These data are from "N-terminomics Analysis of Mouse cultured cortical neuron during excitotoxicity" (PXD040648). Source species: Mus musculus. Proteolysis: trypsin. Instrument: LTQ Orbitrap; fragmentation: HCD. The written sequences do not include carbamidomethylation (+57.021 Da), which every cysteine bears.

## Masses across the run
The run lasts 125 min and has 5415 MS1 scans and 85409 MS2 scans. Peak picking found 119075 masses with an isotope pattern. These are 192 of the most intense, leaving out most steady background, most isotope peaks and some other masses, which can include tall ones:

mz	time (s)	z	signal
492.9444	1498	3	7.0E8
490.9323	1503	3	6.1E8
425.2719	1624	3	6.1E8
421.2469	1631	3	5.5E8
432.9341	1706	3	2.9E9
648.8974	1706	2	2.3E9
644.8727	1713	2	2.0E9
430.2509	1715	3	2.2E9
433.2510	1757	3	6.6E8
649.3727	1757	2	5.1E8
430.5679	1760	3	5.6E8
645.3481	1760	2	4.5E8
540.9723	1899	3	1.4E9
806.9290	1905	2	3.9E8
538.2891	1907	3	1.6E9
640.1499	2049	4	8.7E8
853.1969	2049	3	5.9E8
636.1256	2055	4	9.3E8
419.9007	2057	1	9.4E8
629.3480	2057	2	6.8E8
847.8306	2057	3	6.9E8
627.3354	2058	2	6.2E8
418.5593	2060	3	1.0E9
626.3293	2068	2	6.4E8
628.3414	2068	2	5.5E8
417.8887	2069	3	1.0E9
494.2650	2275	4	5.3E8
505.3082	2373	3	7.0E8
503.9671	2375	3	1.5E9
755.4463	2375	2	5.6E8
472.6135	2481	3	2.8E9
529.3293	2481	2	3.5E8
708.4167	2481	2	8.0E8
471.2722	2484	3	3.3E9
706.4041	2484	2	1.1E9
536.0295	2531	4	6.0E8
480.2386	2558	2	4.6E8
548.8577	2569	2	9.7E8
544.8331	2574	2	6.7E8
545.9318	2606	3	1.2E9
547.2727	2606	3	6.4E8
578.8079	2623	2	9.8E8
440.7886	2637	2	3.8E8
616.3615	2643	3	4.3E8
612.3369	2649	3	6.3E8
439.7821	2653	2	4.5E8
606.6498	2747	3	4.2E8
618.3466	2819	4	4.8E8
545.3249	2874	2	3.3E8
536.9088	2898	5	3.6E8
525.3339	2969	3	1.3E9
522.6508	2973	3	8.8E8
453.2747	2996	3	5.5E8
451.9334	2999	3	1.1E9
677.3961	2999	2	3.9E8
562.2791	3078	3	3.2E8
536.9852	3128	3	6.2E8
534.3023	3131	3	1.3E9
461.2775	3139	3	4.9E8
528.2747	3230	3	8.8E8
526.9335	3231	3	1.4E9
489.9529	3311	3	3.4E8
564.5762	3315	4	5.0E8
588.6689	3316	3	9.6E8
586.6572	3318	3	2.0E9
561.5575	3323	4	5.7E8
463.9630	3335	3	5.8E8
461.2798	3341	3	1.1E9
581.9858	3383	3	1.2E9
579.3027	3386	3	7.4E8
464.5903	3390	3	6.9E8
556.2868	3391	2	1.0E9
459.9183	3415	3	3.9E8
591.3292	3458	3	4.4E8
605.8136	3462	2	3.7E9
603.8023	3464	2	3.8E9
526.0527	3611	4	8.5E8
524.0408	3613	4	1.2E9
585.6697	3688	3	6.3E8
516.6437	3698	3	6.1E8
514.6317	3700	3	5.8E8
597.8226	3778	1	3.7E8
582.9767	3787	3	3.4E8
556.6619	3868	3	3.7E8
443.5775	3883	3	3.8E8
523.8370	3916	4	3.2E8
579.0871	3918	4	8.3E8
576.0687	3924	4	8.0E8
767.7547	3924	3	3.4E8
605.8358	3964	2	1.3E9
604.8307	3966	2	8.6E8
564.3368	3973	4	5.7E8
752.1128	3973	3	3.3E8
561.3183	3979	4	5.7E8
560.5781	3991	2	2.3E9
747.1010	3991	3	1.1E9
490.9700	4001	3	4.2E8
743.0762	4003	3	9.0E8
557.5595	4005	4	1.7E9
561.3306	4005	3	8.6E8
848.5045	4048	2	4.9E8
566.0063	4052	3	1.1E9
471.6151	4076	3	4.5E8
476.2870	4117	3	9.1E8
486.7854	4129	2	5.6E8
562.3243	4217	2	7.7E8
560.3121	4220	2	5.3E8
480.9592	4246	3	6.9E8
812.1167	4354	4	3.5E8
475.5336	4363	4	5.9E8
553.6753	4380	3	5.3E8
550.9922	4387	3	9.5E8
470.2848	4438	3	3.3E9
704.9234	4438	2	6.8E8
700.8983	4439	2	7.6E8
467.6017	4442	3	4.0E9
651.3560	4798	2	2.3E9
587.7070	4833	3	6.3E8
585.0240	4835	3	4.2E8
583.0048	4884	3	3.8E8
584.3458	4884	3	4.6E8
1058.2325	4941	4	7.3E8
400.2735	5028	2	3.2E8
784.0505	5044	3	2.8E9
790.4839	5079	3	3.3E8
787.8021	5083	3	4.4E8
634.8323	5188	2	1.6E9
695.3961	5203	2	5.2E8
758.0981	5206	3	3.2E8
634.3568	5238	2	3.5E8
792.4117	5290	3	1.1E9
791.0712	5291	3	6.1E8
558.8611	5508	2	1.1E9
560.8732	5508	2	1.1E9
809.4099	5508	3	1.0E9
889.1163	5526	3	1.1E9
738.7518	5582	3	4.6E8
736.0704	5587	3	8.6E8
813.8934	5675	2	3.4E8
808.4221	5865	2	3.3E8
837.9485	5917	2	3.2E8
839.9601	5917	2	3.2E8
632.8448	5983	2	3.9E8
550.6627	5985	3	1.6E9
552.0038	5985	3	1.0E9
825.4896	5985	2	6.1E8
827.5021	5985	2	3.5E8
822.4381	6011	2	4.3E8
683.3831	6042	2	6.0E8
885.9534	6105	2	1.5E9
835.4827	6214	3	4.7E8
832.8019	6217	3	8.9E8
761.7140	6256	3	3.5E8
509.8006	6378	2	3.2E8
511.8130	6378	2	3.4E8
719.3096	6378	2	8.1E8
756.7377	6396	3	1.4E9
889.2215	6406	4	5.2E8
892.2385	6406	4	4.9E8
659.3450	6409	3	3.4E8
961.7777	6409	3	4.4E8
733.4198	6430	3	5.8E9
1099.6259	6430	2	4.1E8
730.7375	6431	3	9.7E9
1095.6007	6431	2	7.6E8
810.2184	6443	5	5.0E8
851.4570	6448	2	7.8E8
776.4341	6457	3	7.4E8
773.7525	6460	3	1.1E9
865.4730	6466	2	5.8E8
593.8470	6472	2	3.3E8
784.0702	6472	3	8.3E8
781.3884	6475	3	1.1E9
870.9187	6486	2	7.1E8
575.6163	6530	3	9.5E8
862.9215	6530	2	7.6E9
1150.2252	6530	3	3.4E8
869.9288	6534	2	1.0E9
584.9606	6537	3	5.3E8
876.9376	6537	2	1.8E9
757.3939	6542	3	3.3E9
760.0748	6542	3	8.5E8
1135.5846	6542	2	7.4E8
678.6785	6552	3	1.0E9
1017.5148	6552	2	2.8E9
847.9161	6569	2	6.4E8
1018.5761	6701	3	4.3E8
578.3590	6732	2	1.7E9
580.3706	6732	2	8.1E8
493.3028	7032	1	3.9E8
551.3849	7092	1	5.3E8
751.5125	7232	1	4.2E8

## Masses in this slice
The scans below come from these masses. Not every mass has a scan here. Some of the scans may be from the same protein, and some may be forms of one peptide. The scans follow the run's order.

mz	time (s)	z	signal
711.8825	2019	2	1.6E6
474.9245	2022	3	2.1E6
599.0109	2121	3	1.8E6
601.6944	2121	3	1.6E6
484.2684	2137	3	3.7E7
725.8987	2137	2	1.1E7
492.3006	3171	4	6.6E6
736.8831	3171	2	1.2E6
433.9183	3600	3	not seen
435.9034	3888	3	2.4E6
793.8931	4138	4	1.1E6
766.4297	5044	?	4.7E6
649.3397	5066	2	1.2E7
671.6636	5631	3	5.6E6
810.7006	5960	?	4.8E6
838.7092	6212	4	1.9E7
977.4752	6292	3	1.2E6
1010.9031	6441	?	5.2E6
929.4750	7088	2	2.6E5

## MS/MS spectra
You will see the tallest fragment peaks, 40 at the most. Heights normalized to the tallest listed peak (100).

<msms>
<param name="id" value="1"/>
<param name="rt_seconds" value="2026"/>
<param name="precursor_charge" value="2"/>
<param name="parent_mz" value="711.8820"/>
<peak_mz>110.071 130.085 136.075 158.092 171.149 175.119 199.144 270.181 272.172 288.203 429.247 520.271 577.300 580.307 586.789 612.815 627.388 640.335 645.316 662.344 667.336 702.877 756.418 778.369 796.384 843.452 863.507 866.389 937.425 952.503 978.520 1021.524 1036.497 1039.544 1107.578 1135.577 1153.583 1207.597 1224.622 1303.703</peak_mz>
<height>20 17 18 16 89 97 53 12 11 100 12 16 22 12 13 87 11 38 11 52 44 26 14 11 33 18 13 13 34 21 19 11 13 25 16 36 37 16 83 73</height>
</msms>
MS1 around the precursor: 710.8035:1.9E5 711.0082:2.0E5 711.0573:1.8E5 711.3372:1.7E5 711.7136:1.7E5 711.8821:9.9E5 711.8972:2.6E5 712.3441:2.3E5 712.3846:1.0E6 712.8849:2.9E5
Peak identities: {"y1 +R": 175.119, "y2 +L": 288.203, "y4 +YE": 580.307, "y5 +S": 667.336, "y6 +E": 796.384, "y7 +K(me2)": 952.503, "y8 +S": 1039.544, "y8++": 520.271, "y9 +N": 1153.583, "y9++": 577.300, "y10 +A": 1224.622, "y10++": 612.815, "y11++ +V": 662.344, "b2 +VV": 199.144, "b3 +A": 270.181, "b6 +NSK(me2)": 627.388, "b7 +E": 756.418, "b8 +S": 843.452, "b10 +YE": 1135.577, "y1-NH3": 158.092, "y6-H2O": 778.369, "y8-H2O": 1021.524, "y10-NH3": 1207.597, "a2": 171.149, "precursor-H2O++": 702.877, "int ANSK(me2)": 429.247, "immonium Y": 136.075}
Top hit: VVANSK(me2)ESYELR
How sure: very likely
From: Large ribosomal subunit protein eL22 (Rpl22, P67984)

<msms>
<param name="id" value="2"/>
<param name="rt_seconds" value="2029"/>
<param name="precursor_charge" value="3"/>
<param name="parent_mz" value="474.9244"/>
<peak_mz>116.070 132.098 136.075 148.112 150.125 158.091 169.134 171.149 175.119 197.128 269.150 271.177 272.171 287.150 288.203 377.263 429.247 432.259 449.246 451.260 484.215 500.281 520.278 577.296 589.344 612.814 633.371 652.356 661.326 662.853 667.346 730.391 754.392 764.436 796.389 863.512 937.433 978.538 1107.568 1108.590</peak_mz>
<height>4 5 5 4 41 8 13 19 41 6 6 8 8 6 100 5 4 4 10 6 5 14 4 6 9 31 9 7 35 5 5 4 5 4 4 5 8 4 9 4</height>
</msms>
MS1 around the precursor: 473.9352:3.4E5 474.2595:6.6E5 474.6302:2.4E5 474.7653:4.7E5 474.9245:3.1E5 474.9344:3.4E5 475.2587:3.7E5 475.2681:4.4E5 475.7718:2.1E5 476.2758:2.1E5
Same neutral mass as scan 1, at another charge and at about the same time. The peaks in common include scan 1's y1, y2, y5, y6, y8++, y9++ and y10++.
Peak identities: {"y1 +R": 175.119, "y2 +L": 288.203, "y5 +SYE": 667.346, "y6 +E": 796.389, "y8++ +SK(me2)": 520.278, "y9++ +N": 577.296, "y10++ +A": 612.814, "y1-NH3": 158.091, "y2-NH3": 271.177, "a2": 171.149, "int ANSK(me2)": 429.247, "immonium Y": 136.075}
Top hit: VVANSK(me2)ESYELR
How sure: very likely
From: Large ribosomal subunit protein eL22 (Rpl22, P67984)

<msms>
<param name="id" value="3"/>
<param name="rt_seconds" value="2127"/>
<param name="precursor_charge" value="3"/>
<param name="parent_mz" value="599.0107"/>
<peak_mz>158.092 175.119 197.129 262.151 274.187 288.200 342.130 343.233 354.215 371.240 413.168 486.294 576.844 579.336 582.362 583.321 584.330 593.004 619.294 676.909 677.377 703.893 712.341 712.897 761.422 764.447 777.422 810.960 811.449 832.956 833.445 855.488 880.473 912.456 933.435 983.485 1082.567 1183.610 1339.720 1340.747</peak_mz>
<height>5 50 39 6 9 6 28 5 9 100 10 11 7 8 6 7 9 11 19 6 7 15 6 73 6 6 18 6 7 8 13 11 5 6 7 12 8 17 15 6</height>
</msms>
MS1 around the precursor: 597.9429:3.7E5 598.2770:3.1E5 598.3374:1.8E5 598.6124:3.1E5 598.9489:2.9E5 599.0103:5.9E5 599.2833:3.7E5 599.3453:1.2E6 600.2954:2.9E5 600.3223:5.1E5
Peak identities: {"y1 +R": 175.119, "y2 +V": 274.187, "y3 +P": 371.240, "y5 +PD": 583.321, "y10": 1082.567, "y15++": 777.422, "y16++ +K(me2)": 855.488, "b3 +(me2)-GK(me2)T": 343.233, "b14++": 712.897, "b15++ +P": 761.422, "b16++ +V": 810.960, "y1-NH3": 158.092, "y3-NH3": 354.215, "y8-NH3": 880.473, "b6-H2O": 582.362, "b14-H2O++": 703.893, "precursor-H2O+++": 593.004, "int PV": 197.129}
Top hit: (me2)-GK(me2)TVASLGQGTRPDPVR
How sure: very likely
From: Probable ATP-dependent RNA helicase DDX10 (Ddx10, Q80Y44)

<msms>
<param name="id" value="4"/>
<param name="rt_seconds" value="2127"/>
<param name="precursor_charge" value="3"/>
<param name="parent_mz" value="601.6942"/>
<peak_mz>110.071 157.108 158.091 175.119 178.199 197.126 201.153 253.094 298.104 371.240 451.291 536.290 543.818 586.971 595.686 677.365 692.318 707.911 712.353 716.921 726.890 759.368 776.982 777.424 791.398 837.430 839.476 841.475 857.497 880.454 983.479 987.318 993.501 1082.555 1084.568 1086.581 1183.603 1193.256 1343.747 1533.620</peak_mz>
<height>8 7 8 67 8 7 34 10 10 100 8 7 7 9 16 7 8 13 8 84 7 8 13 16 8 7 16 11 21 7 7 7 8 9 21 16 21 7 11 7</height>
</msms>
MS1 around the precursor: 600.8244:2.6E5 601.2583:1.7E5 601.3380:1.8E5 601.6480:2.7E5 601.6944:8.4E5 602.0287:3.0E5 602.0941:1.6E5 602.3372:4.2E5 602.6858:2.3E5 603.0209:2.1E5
Peak identities: {"y1 +R": 175.119, "y3 +PV": 371.240, "y13++": 677.365, "y15++ +TV": 777.424, "y16++ +K(me2+4)": 857.497, "b14++": 716.921, "y1-H2O": 157.108, "y1-NH3": 158.091, "b14-H2O++": 707.911, "precursor-H2O+++": 595.686, "int PV": 197.126}
Top hit: (me2+4)-GK(me2+4)TVASLGQGTRPDPVR
How sure: toss-up
From: Probable ATP-dependent RNA helicase DDX10 (Ddx10, Q80Y44), if the peptide is right

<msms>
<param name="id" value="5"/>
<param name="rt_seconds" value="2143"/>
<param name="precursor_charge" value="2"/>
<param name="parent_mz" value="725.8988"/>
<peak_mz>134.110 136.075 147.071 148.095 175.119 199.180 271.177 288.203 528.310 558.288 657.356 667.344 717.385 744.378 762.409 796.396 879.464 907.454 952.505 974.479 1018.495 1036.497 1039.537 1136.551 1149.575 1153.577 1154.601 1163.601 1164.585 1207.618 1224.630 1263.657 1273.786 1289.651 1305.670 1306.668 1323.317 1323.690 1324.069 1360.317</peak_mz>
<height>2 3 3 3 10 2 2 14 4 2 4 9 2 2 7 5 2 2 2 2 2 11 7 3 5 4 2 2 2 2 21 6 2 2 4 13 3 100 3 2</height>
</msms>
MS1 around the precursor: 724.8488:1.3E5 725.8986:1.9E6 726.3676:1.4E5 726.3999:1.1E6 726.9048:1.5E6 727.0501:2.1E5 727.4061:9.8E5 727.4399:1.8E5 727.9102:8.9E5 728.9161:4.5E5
Against scan 2, this peptide measures about 28.03 Da heavier. The peaks in common include scan 2's y1, y2, y5 and y6.
Peak identities: {"y1 +R": 175.119, "y2 +L": 288.203, "y5 +SYE": 667.344, "y6 +E": 796.396, "y7 +K(me2)": 952.505, "y8 +S": 1039.537, "y9 +N": 1153.577, "y10 +A": 1224.630, "y11 +V": 1323.690, "b10": 1163.601, "y2-NH3": 271.177, "y9-NH3": 1136.551, "y10-NH3": 1207.618, "y11-H2O": 1305.670, "y11-NH3": 1306.668, "a2": 199.180, "precursor-NH3++": 717.385, "immonium Y": 136.075}
Top hit: (me2)-VVANSK(me2)ESYELR
How sure: very likely
From: Large ribosomal subunit protein eL22 (Rpl22, P67984)

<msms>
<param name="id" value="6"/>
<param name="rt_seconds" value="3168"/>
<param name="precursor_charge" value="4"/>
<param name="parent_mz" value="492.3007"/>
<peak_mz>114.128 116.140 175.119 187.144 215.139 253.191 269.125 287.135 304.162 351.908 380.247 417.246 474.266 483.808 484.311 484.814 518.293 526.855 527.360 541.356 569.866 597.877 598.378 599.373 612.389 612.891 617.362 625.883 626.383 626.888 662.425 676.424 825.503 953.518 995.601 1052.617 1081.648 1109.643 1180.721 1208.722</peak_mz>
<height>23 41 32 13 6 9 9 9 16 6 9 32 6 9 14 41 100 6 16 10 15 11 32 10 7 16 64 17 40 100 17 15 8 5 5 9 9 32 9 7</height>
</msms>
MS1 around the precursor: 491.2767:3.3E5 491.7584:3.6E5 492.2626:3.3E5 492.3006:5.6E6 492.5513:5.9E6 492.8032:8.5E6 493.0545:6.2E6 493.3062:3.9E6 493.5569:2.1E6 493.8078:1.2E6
Peak identities: {"y1 +R": 175.119, "y2 +E": 304.162, "y3 +I": 417.246, "y4 +T": 518.293, "y5 +V": 617.362, "b9++": 483.808, "b13++": 625.883, "y2-NH3": 287.135, "a1": 114.128}
Top hit: (me2)-IK(me2)VNGK(me2)AGNLGGGVVTIER
How sure: toss-up
From: Large ribosomal subunit protein eL22 (Rpl22, P67984), if the peptide is right

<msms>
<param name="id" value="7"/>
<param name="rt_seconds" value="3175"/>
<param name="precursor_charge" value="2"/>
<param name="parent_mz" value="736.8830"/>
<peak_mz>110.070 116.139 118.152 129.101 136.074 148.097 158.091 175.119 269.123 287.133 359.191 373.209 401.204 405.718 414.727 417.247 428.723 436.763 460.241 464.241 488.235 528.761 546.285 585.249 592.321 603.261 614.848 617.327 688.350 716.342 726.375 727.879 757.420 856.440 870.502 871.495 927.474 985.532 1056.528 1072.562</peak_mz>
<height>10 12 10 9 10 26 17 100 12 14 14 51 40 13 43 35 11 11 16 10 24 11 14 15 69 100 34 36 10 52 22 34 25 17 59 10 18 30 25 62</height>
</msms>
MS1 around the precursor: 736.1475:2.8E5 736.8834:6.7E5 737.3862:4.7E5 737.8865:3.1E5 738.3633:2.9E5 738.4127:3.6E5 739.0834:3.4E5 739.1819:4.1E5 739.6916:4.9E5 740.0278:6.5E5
Peak identities: {"y1 +R": 175.119, "y3 +LE": 417.247, "y4 +E": 546.285, "y5 +A": 617.327, "y9": 1072.562, "b3 +KE(me)E": 401.204, "b7": 856.440, "b7++": 428.723, "b8 +A": 927.474, "b8++": 464.241, "b9 +E": 1056.528, "b9++": 528.761, "y1-NH3": 158.091, "y2-NH3": 287.133, "a3": 373.209, "precursor-H2O++": 727.879}
Top hit: KE(me)EAE(me)IQAELER
How sure: long shot
Other possibilities: KEE(me)AE(me)IQAELER - long shot; K(me)EEAE(me)IQAELER - long shot
From: Serine/threonine-protein kinase tousled-like 1 (Tlk1, Q8C0V0) (or a close relative), if the peptide is right

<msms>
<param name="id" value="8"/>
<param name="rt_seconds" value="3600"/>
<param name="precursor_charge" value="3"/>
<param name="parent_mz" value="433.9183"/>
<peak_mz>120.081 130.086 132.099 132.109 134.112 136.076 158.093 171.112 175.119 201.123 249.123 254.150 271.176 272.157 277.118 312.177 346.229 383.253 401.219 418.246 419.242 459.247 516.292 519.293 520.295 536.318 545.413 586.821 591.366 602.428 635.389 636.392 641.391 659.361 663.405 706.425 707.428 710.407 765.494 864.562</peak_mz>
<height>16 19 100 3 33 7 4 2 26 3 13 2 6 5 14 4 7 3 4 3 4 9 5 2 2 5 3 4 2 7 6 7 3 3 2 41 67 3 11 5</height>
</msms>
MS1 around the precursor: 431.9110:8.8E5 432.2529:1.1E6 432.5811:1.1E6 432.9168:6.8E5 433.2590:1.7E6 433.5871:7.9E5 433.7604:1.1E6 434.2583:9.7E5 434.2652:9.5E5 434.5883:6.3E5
Peak identities: {"y1 +R": 175.119, "y2 +H": 312.177, "y3 +F": 459.247, "y5 +SL": 659.361, "y9++": 586.821, "b5": 641.391, "y1-NH3": 158.093, "b6-H2O": 710.407, "immonium F": 120.081}
Top hit: (me2)-VK(me2)DLESLFHR
How sure: very likely
From: Lamin-B2 (Lmnb2, P21619)

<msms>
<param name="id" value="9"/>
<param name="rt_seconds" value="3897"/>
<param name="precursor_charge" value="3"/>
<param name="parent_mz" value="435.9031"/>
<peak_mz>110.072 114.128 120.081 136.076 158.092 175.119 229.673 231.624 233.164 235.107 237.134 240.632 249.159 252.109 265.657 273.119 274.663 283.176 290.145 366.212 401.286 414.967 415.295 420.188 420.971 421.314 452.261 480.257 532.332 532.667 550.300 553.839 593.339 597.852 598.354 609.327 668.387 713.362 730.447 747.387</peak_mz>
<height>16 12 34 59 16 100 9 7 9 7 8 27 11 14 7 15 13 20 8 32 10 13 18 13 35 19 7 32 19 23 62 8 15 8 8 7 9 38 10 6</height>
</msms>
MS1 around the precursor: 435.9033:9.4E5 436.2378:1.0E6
Peak identities: {"y1 +R": 175.119, "y2 +D": 290.145, "y4 +LF": 550.300, "y5 +Y": 713.362, "b3 +(me2)-TVH": 366.212, "b4 +N": 480.257, "b4++": 240.632, "b5 +L": 593.339, "y1-NH3": 158.092, "y2-NH3": 273.119, "y3-NH3": 420.188, "b4-H2O++": 231.624, "a4": 452.261, "int VH": 237.134, "int HN": 252.109, "immonium H": 110.072, "immonium F": 120.081, "immonium Y": 136.076}
Top hit: (me2)-TVHNLYLFDR
How sure: very likely
From: Trafficking protein particle complex subunit 1 (Trappc1, Q5NCF2)

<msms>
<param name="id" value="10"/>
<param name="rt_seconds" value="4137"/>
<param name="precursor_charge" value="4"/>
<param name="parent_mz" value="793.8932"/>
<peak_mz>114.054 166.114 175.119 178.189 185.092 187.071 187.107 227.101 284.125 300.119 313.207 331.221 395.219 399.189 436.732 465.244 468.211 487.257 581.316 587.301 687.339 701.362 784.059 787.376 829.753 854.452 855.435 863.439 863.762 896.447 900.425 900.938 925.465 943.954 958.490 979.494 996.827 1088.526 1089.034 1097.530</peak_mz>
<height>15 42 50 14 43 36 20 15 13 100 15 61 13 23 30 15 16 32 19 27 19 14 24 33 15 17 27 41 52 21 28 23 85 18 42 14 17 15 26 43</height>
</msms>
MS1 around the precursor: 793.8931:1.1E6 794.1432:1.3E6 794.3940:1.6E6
Peak identities: {"y1 +R": 175.119, "y2 +R": 331.221, "y2++": 166.114, "y7++": 436.732, "y8++ +T": 487.257, "y12++": 687.339, "y14++ +AE": 787.376, "y16++ +PE": 900.425, "y17++ +S": 943.954, "y20++ +PPL": 1097.530, "y21+++ +R": 784.059, "y22+++ +H": 829.753, "y23+++ +T": 863.439, "y24+++ +V": 896.447, "y25+++ +S": 925.465, "y26+++ +V": 958.490, "y27+++ +D": 996.827, "b1 +(ac)-A": 114.054, "b2 +A": 185.092, "b3 +D": 300.119, "b4 +V": 399.189, "b9": 979.494, "b11++ +PP": 587.301, "y2-H2O": 313.207, "y7-H2O": 854.452, "y7-NH3": 855.435, "y20-H2O++": 1088.526, "y20-NH3++": 1089.034, "b5-H2O": 468.211, "int AD": 187.071, "int VS": 187.107, "int PE": 227.101}
Top hit: (ac)-AADVSVTHRPPLSPEAEAEAETPETVDRR
How sure: near certain
From: Ribonucleoprotein PTB-binding 1 (Raver1, Q9CW46)

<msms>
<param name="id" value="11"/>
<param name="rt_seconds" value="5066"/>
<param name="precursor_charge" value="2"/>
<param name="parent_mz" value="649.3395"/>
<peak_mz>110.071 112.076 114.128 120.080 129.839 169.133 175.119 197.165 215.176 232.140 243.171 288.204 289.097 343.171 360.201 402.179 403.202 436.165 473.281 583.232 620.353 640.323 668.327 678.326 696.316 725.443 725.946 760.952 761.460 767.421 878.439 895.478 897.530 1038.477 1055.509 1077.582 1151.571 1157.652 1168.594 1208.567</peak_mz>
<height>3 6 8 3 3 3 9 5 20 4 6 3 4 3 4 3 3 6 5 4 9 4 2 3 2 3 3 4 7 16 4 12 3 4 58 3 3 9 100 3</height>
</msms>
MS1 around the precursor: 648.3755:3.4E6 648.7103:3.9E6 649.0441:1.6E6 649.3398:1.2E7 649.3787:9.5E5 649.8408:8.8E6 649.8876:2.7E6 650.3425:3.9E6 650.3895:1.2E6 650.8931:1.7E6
Peak identities: {"y1 +R": 175.119, "y2 +G": 232.140, "y3 +Q": 360.201, "y4 +L": 473.281, "y5 +F": 620.353, "y6 +F": 767.421, "y7 +Q": 895.478, "y8 +C": 1055.509, "y9 +I": 1168.594, "b2 +(me2)-TI": 243.171, "b3 +C": 403.202, "b5 +QF": 678.326, "y3-NH3": 343.171, "y8-NH3": 1038.477, "y9-NH3": 1151.571, "a2": 215.176, "int CQ": 289.097, "int ICQ": 402.179, "int CQF": 436.165, "int CQFF": 583.232, "immonium F": 120.080}
Top hit: (me2)-TICQFFLQGR
How sure: very likely
From: Nucleoporin NUP42 (Nup42, Q8CIC2)

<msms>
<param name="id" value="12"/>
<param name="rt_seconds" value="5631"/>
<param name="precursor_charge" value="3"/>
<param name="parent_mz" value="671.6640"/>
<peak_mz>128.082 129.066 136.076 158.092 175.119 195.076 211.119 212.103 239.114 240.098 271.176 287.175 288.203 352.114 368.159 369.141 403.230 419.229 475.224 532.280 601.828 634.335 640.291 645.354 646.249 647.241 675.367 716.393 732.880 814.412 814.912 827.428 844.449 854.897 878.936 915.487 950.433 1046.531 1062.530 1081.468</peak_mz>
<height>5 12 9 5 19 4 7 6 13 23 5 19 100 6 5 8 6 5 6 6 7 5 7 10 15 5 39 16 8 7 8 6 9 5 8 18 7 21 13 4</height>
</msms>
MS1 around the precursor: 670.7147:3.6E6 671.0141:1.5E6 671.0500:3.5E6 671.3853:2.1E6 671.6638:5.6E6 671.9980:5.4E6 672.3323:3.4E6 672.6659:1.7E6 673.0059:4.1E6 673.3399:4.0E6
Peak identities: {"y1 +R": 175.119, "y2 +L": 288.203, "y3 +D": 403.230, "y5 +LE": 645.354, "y6 +A": 716.393, "y7 +Q": 844.449, "y8 +A": 915.487, "y9 +M": 1046.531, "y10++ +K(me2)": 601.828, "y11++ +F": 675.367, "y12++ +D": 732.880, "y13++ +Y": 814.412, "y14++ +E": 878.936, "y1-NH3": 158.092, "y2-NH3": 271.176, "y7-NH3": 827.428, "b2-H2O": 239.114, "b2-NH3": 240.098, "b3-H2O": 368.159, "b3-NH3": 369.141, "b5-H2O": 646.249, "b7-NH3": 950.433, "b7-H2O++": 475.224, "b8-NH3": 1081.468, "b10-H2O++": 640.291, "int DFK(me2)": 419.229, "immonium Y": 136.076, "y13++ 13C": 814.912}
Top hit: QQEYDFK(me2)MAQALEDLR
How sure: very likely
From: Lamin-B2 (Lmnb2, P21619)

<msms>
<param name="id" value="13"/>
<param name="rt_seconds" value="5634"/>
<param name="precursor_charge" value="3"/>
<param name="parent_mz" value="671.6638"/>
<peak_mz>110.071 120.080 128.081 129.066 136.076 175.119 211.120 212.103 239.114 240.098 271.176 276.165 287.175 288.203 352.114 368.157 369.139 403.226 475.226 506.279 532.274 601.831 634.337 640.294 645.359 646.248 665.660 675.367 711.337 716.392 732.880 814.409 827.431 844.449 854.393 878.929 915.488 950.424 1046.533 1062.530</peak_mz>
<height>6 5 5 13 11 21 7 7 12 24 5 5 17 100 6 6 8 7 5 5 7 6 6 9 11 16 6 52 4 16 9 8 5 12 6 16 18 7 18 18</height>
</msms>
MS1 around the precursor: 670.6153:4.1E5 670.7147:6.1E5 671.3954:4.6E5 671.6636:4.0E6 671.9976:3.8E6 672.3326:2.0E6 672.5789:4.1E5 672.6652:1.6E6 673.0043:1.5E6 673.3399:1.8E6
The same precursor as scan 12 and at about the same time. Shared peaks include scan 12's y7, y8, y9, y10++, y11++, y12++, y13++ and y14++.
Peak identities: {"y1 +R": 175.119, "y2 +L": 288.203, "y3 +D": 403.226, "y4 +E": 532.274, "y5 +L": 645.359, "y6 +A": 716.392, "y7 +Q": 844.449, "y8 +A": 915.488, "y9 +M": 1046.533, "y10++ +K(me2)": 601.831, "y11++ +F": 675.367, "y12++ +D": 732.880, "y13++ +Y": 814.409, "y14++ +E": 878.929, "y2-NH3": 271.176, "y7-NH3": 827.431, "b2-H2O": 239.114, "b2-NH3": 240.098, "b3-H2O": 368.157, "b3-NH3": 369.139, "b5-H2O": 646.248, "b7-NH3": 950.424, "b7-H2O++": 475.226, "b10-H2O++": 640.294, "b14-H2O++": 854.393, "precursor-H2O+++": 665.660, "int FK(me2)MA": 506.279, "immonium F": 120.080, "immonium Y": 136.076}
Top hit: QQEYDFK(me2)MAQALEDLR
How sure: very likely
From: Lamin-B2 (Lmnb2, P21619)

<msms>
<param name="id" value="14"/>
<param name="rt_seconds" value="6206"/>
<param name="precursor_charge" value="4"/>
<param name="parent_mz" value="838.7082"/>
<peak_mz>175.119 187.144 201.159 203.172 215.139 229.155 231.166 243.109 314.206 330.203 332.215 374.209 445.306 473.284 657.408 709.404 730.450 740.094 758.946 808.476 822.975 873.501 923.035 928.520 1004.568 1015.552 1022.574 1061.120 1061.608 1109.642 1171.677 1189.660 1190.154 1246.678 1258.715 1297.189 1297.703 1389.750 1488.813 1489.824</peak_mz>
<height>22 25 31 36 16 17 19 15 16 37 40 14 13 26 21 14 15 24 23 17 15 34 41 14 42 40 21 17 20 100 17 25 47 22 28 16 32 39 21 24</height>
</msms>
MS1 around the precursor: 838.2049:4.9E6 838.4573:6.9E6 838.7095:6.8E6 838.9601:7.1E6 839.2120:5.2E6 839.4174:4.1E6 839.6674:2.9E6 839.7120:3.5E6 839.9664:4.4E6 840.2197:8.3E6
Peak identities: no ion series assigned
Top hit: unassigned

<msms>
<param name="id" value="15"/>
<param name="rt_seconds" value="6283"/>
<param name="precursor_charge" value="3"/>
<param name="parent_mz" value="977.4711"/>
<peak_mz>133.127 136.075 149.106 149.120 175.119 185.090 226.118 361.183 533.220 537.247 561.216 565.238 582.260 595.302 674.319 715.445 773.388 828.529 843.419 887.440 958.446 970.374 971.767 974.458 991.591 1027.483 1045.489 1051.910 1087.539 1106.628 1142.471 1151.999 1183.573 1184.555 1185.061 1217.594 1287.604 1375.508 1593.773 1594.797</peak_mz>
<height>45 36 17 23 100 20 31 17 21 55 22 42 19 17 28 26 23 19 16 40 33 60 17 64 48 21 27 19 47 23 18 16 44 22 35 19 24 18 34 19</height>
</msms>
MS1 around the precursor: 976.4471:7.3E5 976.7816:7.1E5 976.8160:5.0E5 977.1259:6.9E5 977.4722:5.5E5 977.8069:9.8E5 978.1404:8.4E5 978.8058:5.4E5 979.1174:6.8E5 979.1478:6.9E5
Peak identities: {"y1 +R": 175.119, "y3 +AD": 361.183, "y6 +NAQ": 674.319, "y7 +V": 773.388, "y8 +N": 887.440, "y9 +S": 974.458, "y10 +L": 1087.539, "b7": 843.419, "b8 +D": 958.446, "b9 +S": 1045.489, "b11 +LE": 1287.604, "b9-H2O": 1027.483}
Top hit: APK(me2)INCMDSLEAIDQELSNVNAQADR
How sure: long shot
From: Testis-specific Y-encoded-like protein 4 (Tspyl4, Q8VD63), if the peptide is right

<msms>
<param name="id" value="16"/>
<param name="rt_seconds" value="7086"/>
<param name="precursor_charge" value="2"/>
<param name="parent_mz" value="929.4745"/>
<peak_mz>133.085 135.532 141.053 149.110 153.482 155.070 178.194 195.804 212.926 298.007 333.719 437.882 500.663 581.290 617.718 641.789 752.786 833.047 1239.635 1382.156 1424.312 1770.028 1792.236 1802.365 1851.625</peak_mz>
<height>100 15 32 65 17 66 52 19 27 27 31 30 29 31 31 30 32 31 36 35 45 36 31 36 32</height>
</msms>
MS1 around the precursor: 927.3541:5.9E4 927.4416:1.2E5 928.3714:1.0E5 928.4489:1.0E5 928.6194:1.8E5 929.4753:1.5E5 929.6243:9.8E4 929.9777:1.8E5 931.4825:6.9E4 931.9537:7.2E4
Peak identities: no ion series assigned
Top hit: unknown

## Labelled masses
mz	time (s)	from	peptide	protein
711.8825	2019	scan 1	VVANSK(me2)ESYELR	Rpl22
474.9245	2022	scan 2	VVANSK(me2)ESYELR	Rpl22
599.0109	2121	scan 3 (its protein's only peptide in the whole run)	(me2)-GK(me2)TVASLGQGTRPDPVR	Ddx10 (rests on one peptide)
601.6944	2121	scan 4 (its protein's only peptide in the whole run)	(me2+4)-GK(me2+4)TVASLGQGTRPDPVR (only a guess)	Ddx10, if the peptide is right (rests on one peptide)
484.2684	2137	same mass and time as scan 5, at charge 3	(me2)-VVANSK(me2)ESYELR	Rpl22
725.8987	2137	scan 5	(me2)-VVANSK(me2)ESYELR	Rpl22
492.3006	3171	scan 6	(me2)-IK(me2)VNGK(me2)AGNLGGGVVTIER (only a guess)	Rpl22, if the peptide is right
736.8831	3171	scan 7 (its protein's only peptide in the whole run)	KE(me)EAE(me)IQAELER (only a guess)	Tlk1 (or a close relative), if the peptide is right (rests on one peptide)
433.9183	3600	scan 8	(me2)-VK(me2)DLESLFHR	Lmnb2
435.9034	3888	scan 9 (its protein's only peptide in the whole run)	(me2)-TVHNLYLFDR	Trappc1 (rests on one peptide)
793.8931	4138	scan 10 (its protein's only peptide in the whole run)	(ac)-AADVSVTHRPPLSPEAEAEAETPETVDRR	Raver1 (rests on one peptide)
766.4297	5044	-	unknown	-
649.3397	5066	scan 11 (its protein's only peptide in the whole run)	(me2)-TICQFFLQGR	Nup42 (rests on one peptide)
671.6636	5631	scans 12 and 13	QQEYDFK(me2)MAQALEDLR	Lmnb2
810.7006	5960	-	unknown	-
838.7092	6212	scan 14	unknown	-
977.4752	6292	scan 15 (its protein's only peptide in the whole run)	APK(me2)INCMDSLEAIDQELSNVNAQADR (only a guess)	Tspyl4, if the peptide is right (rests on one peptide)
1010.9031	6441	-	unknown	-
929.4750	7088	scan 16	unknown	-

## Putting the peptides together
- Scans 8, 12 and 13: 2 peptides of Lamin-B2 (Lmnb2, P21619). These scans cover residues 127-136 and 227-242 of its 596 residues.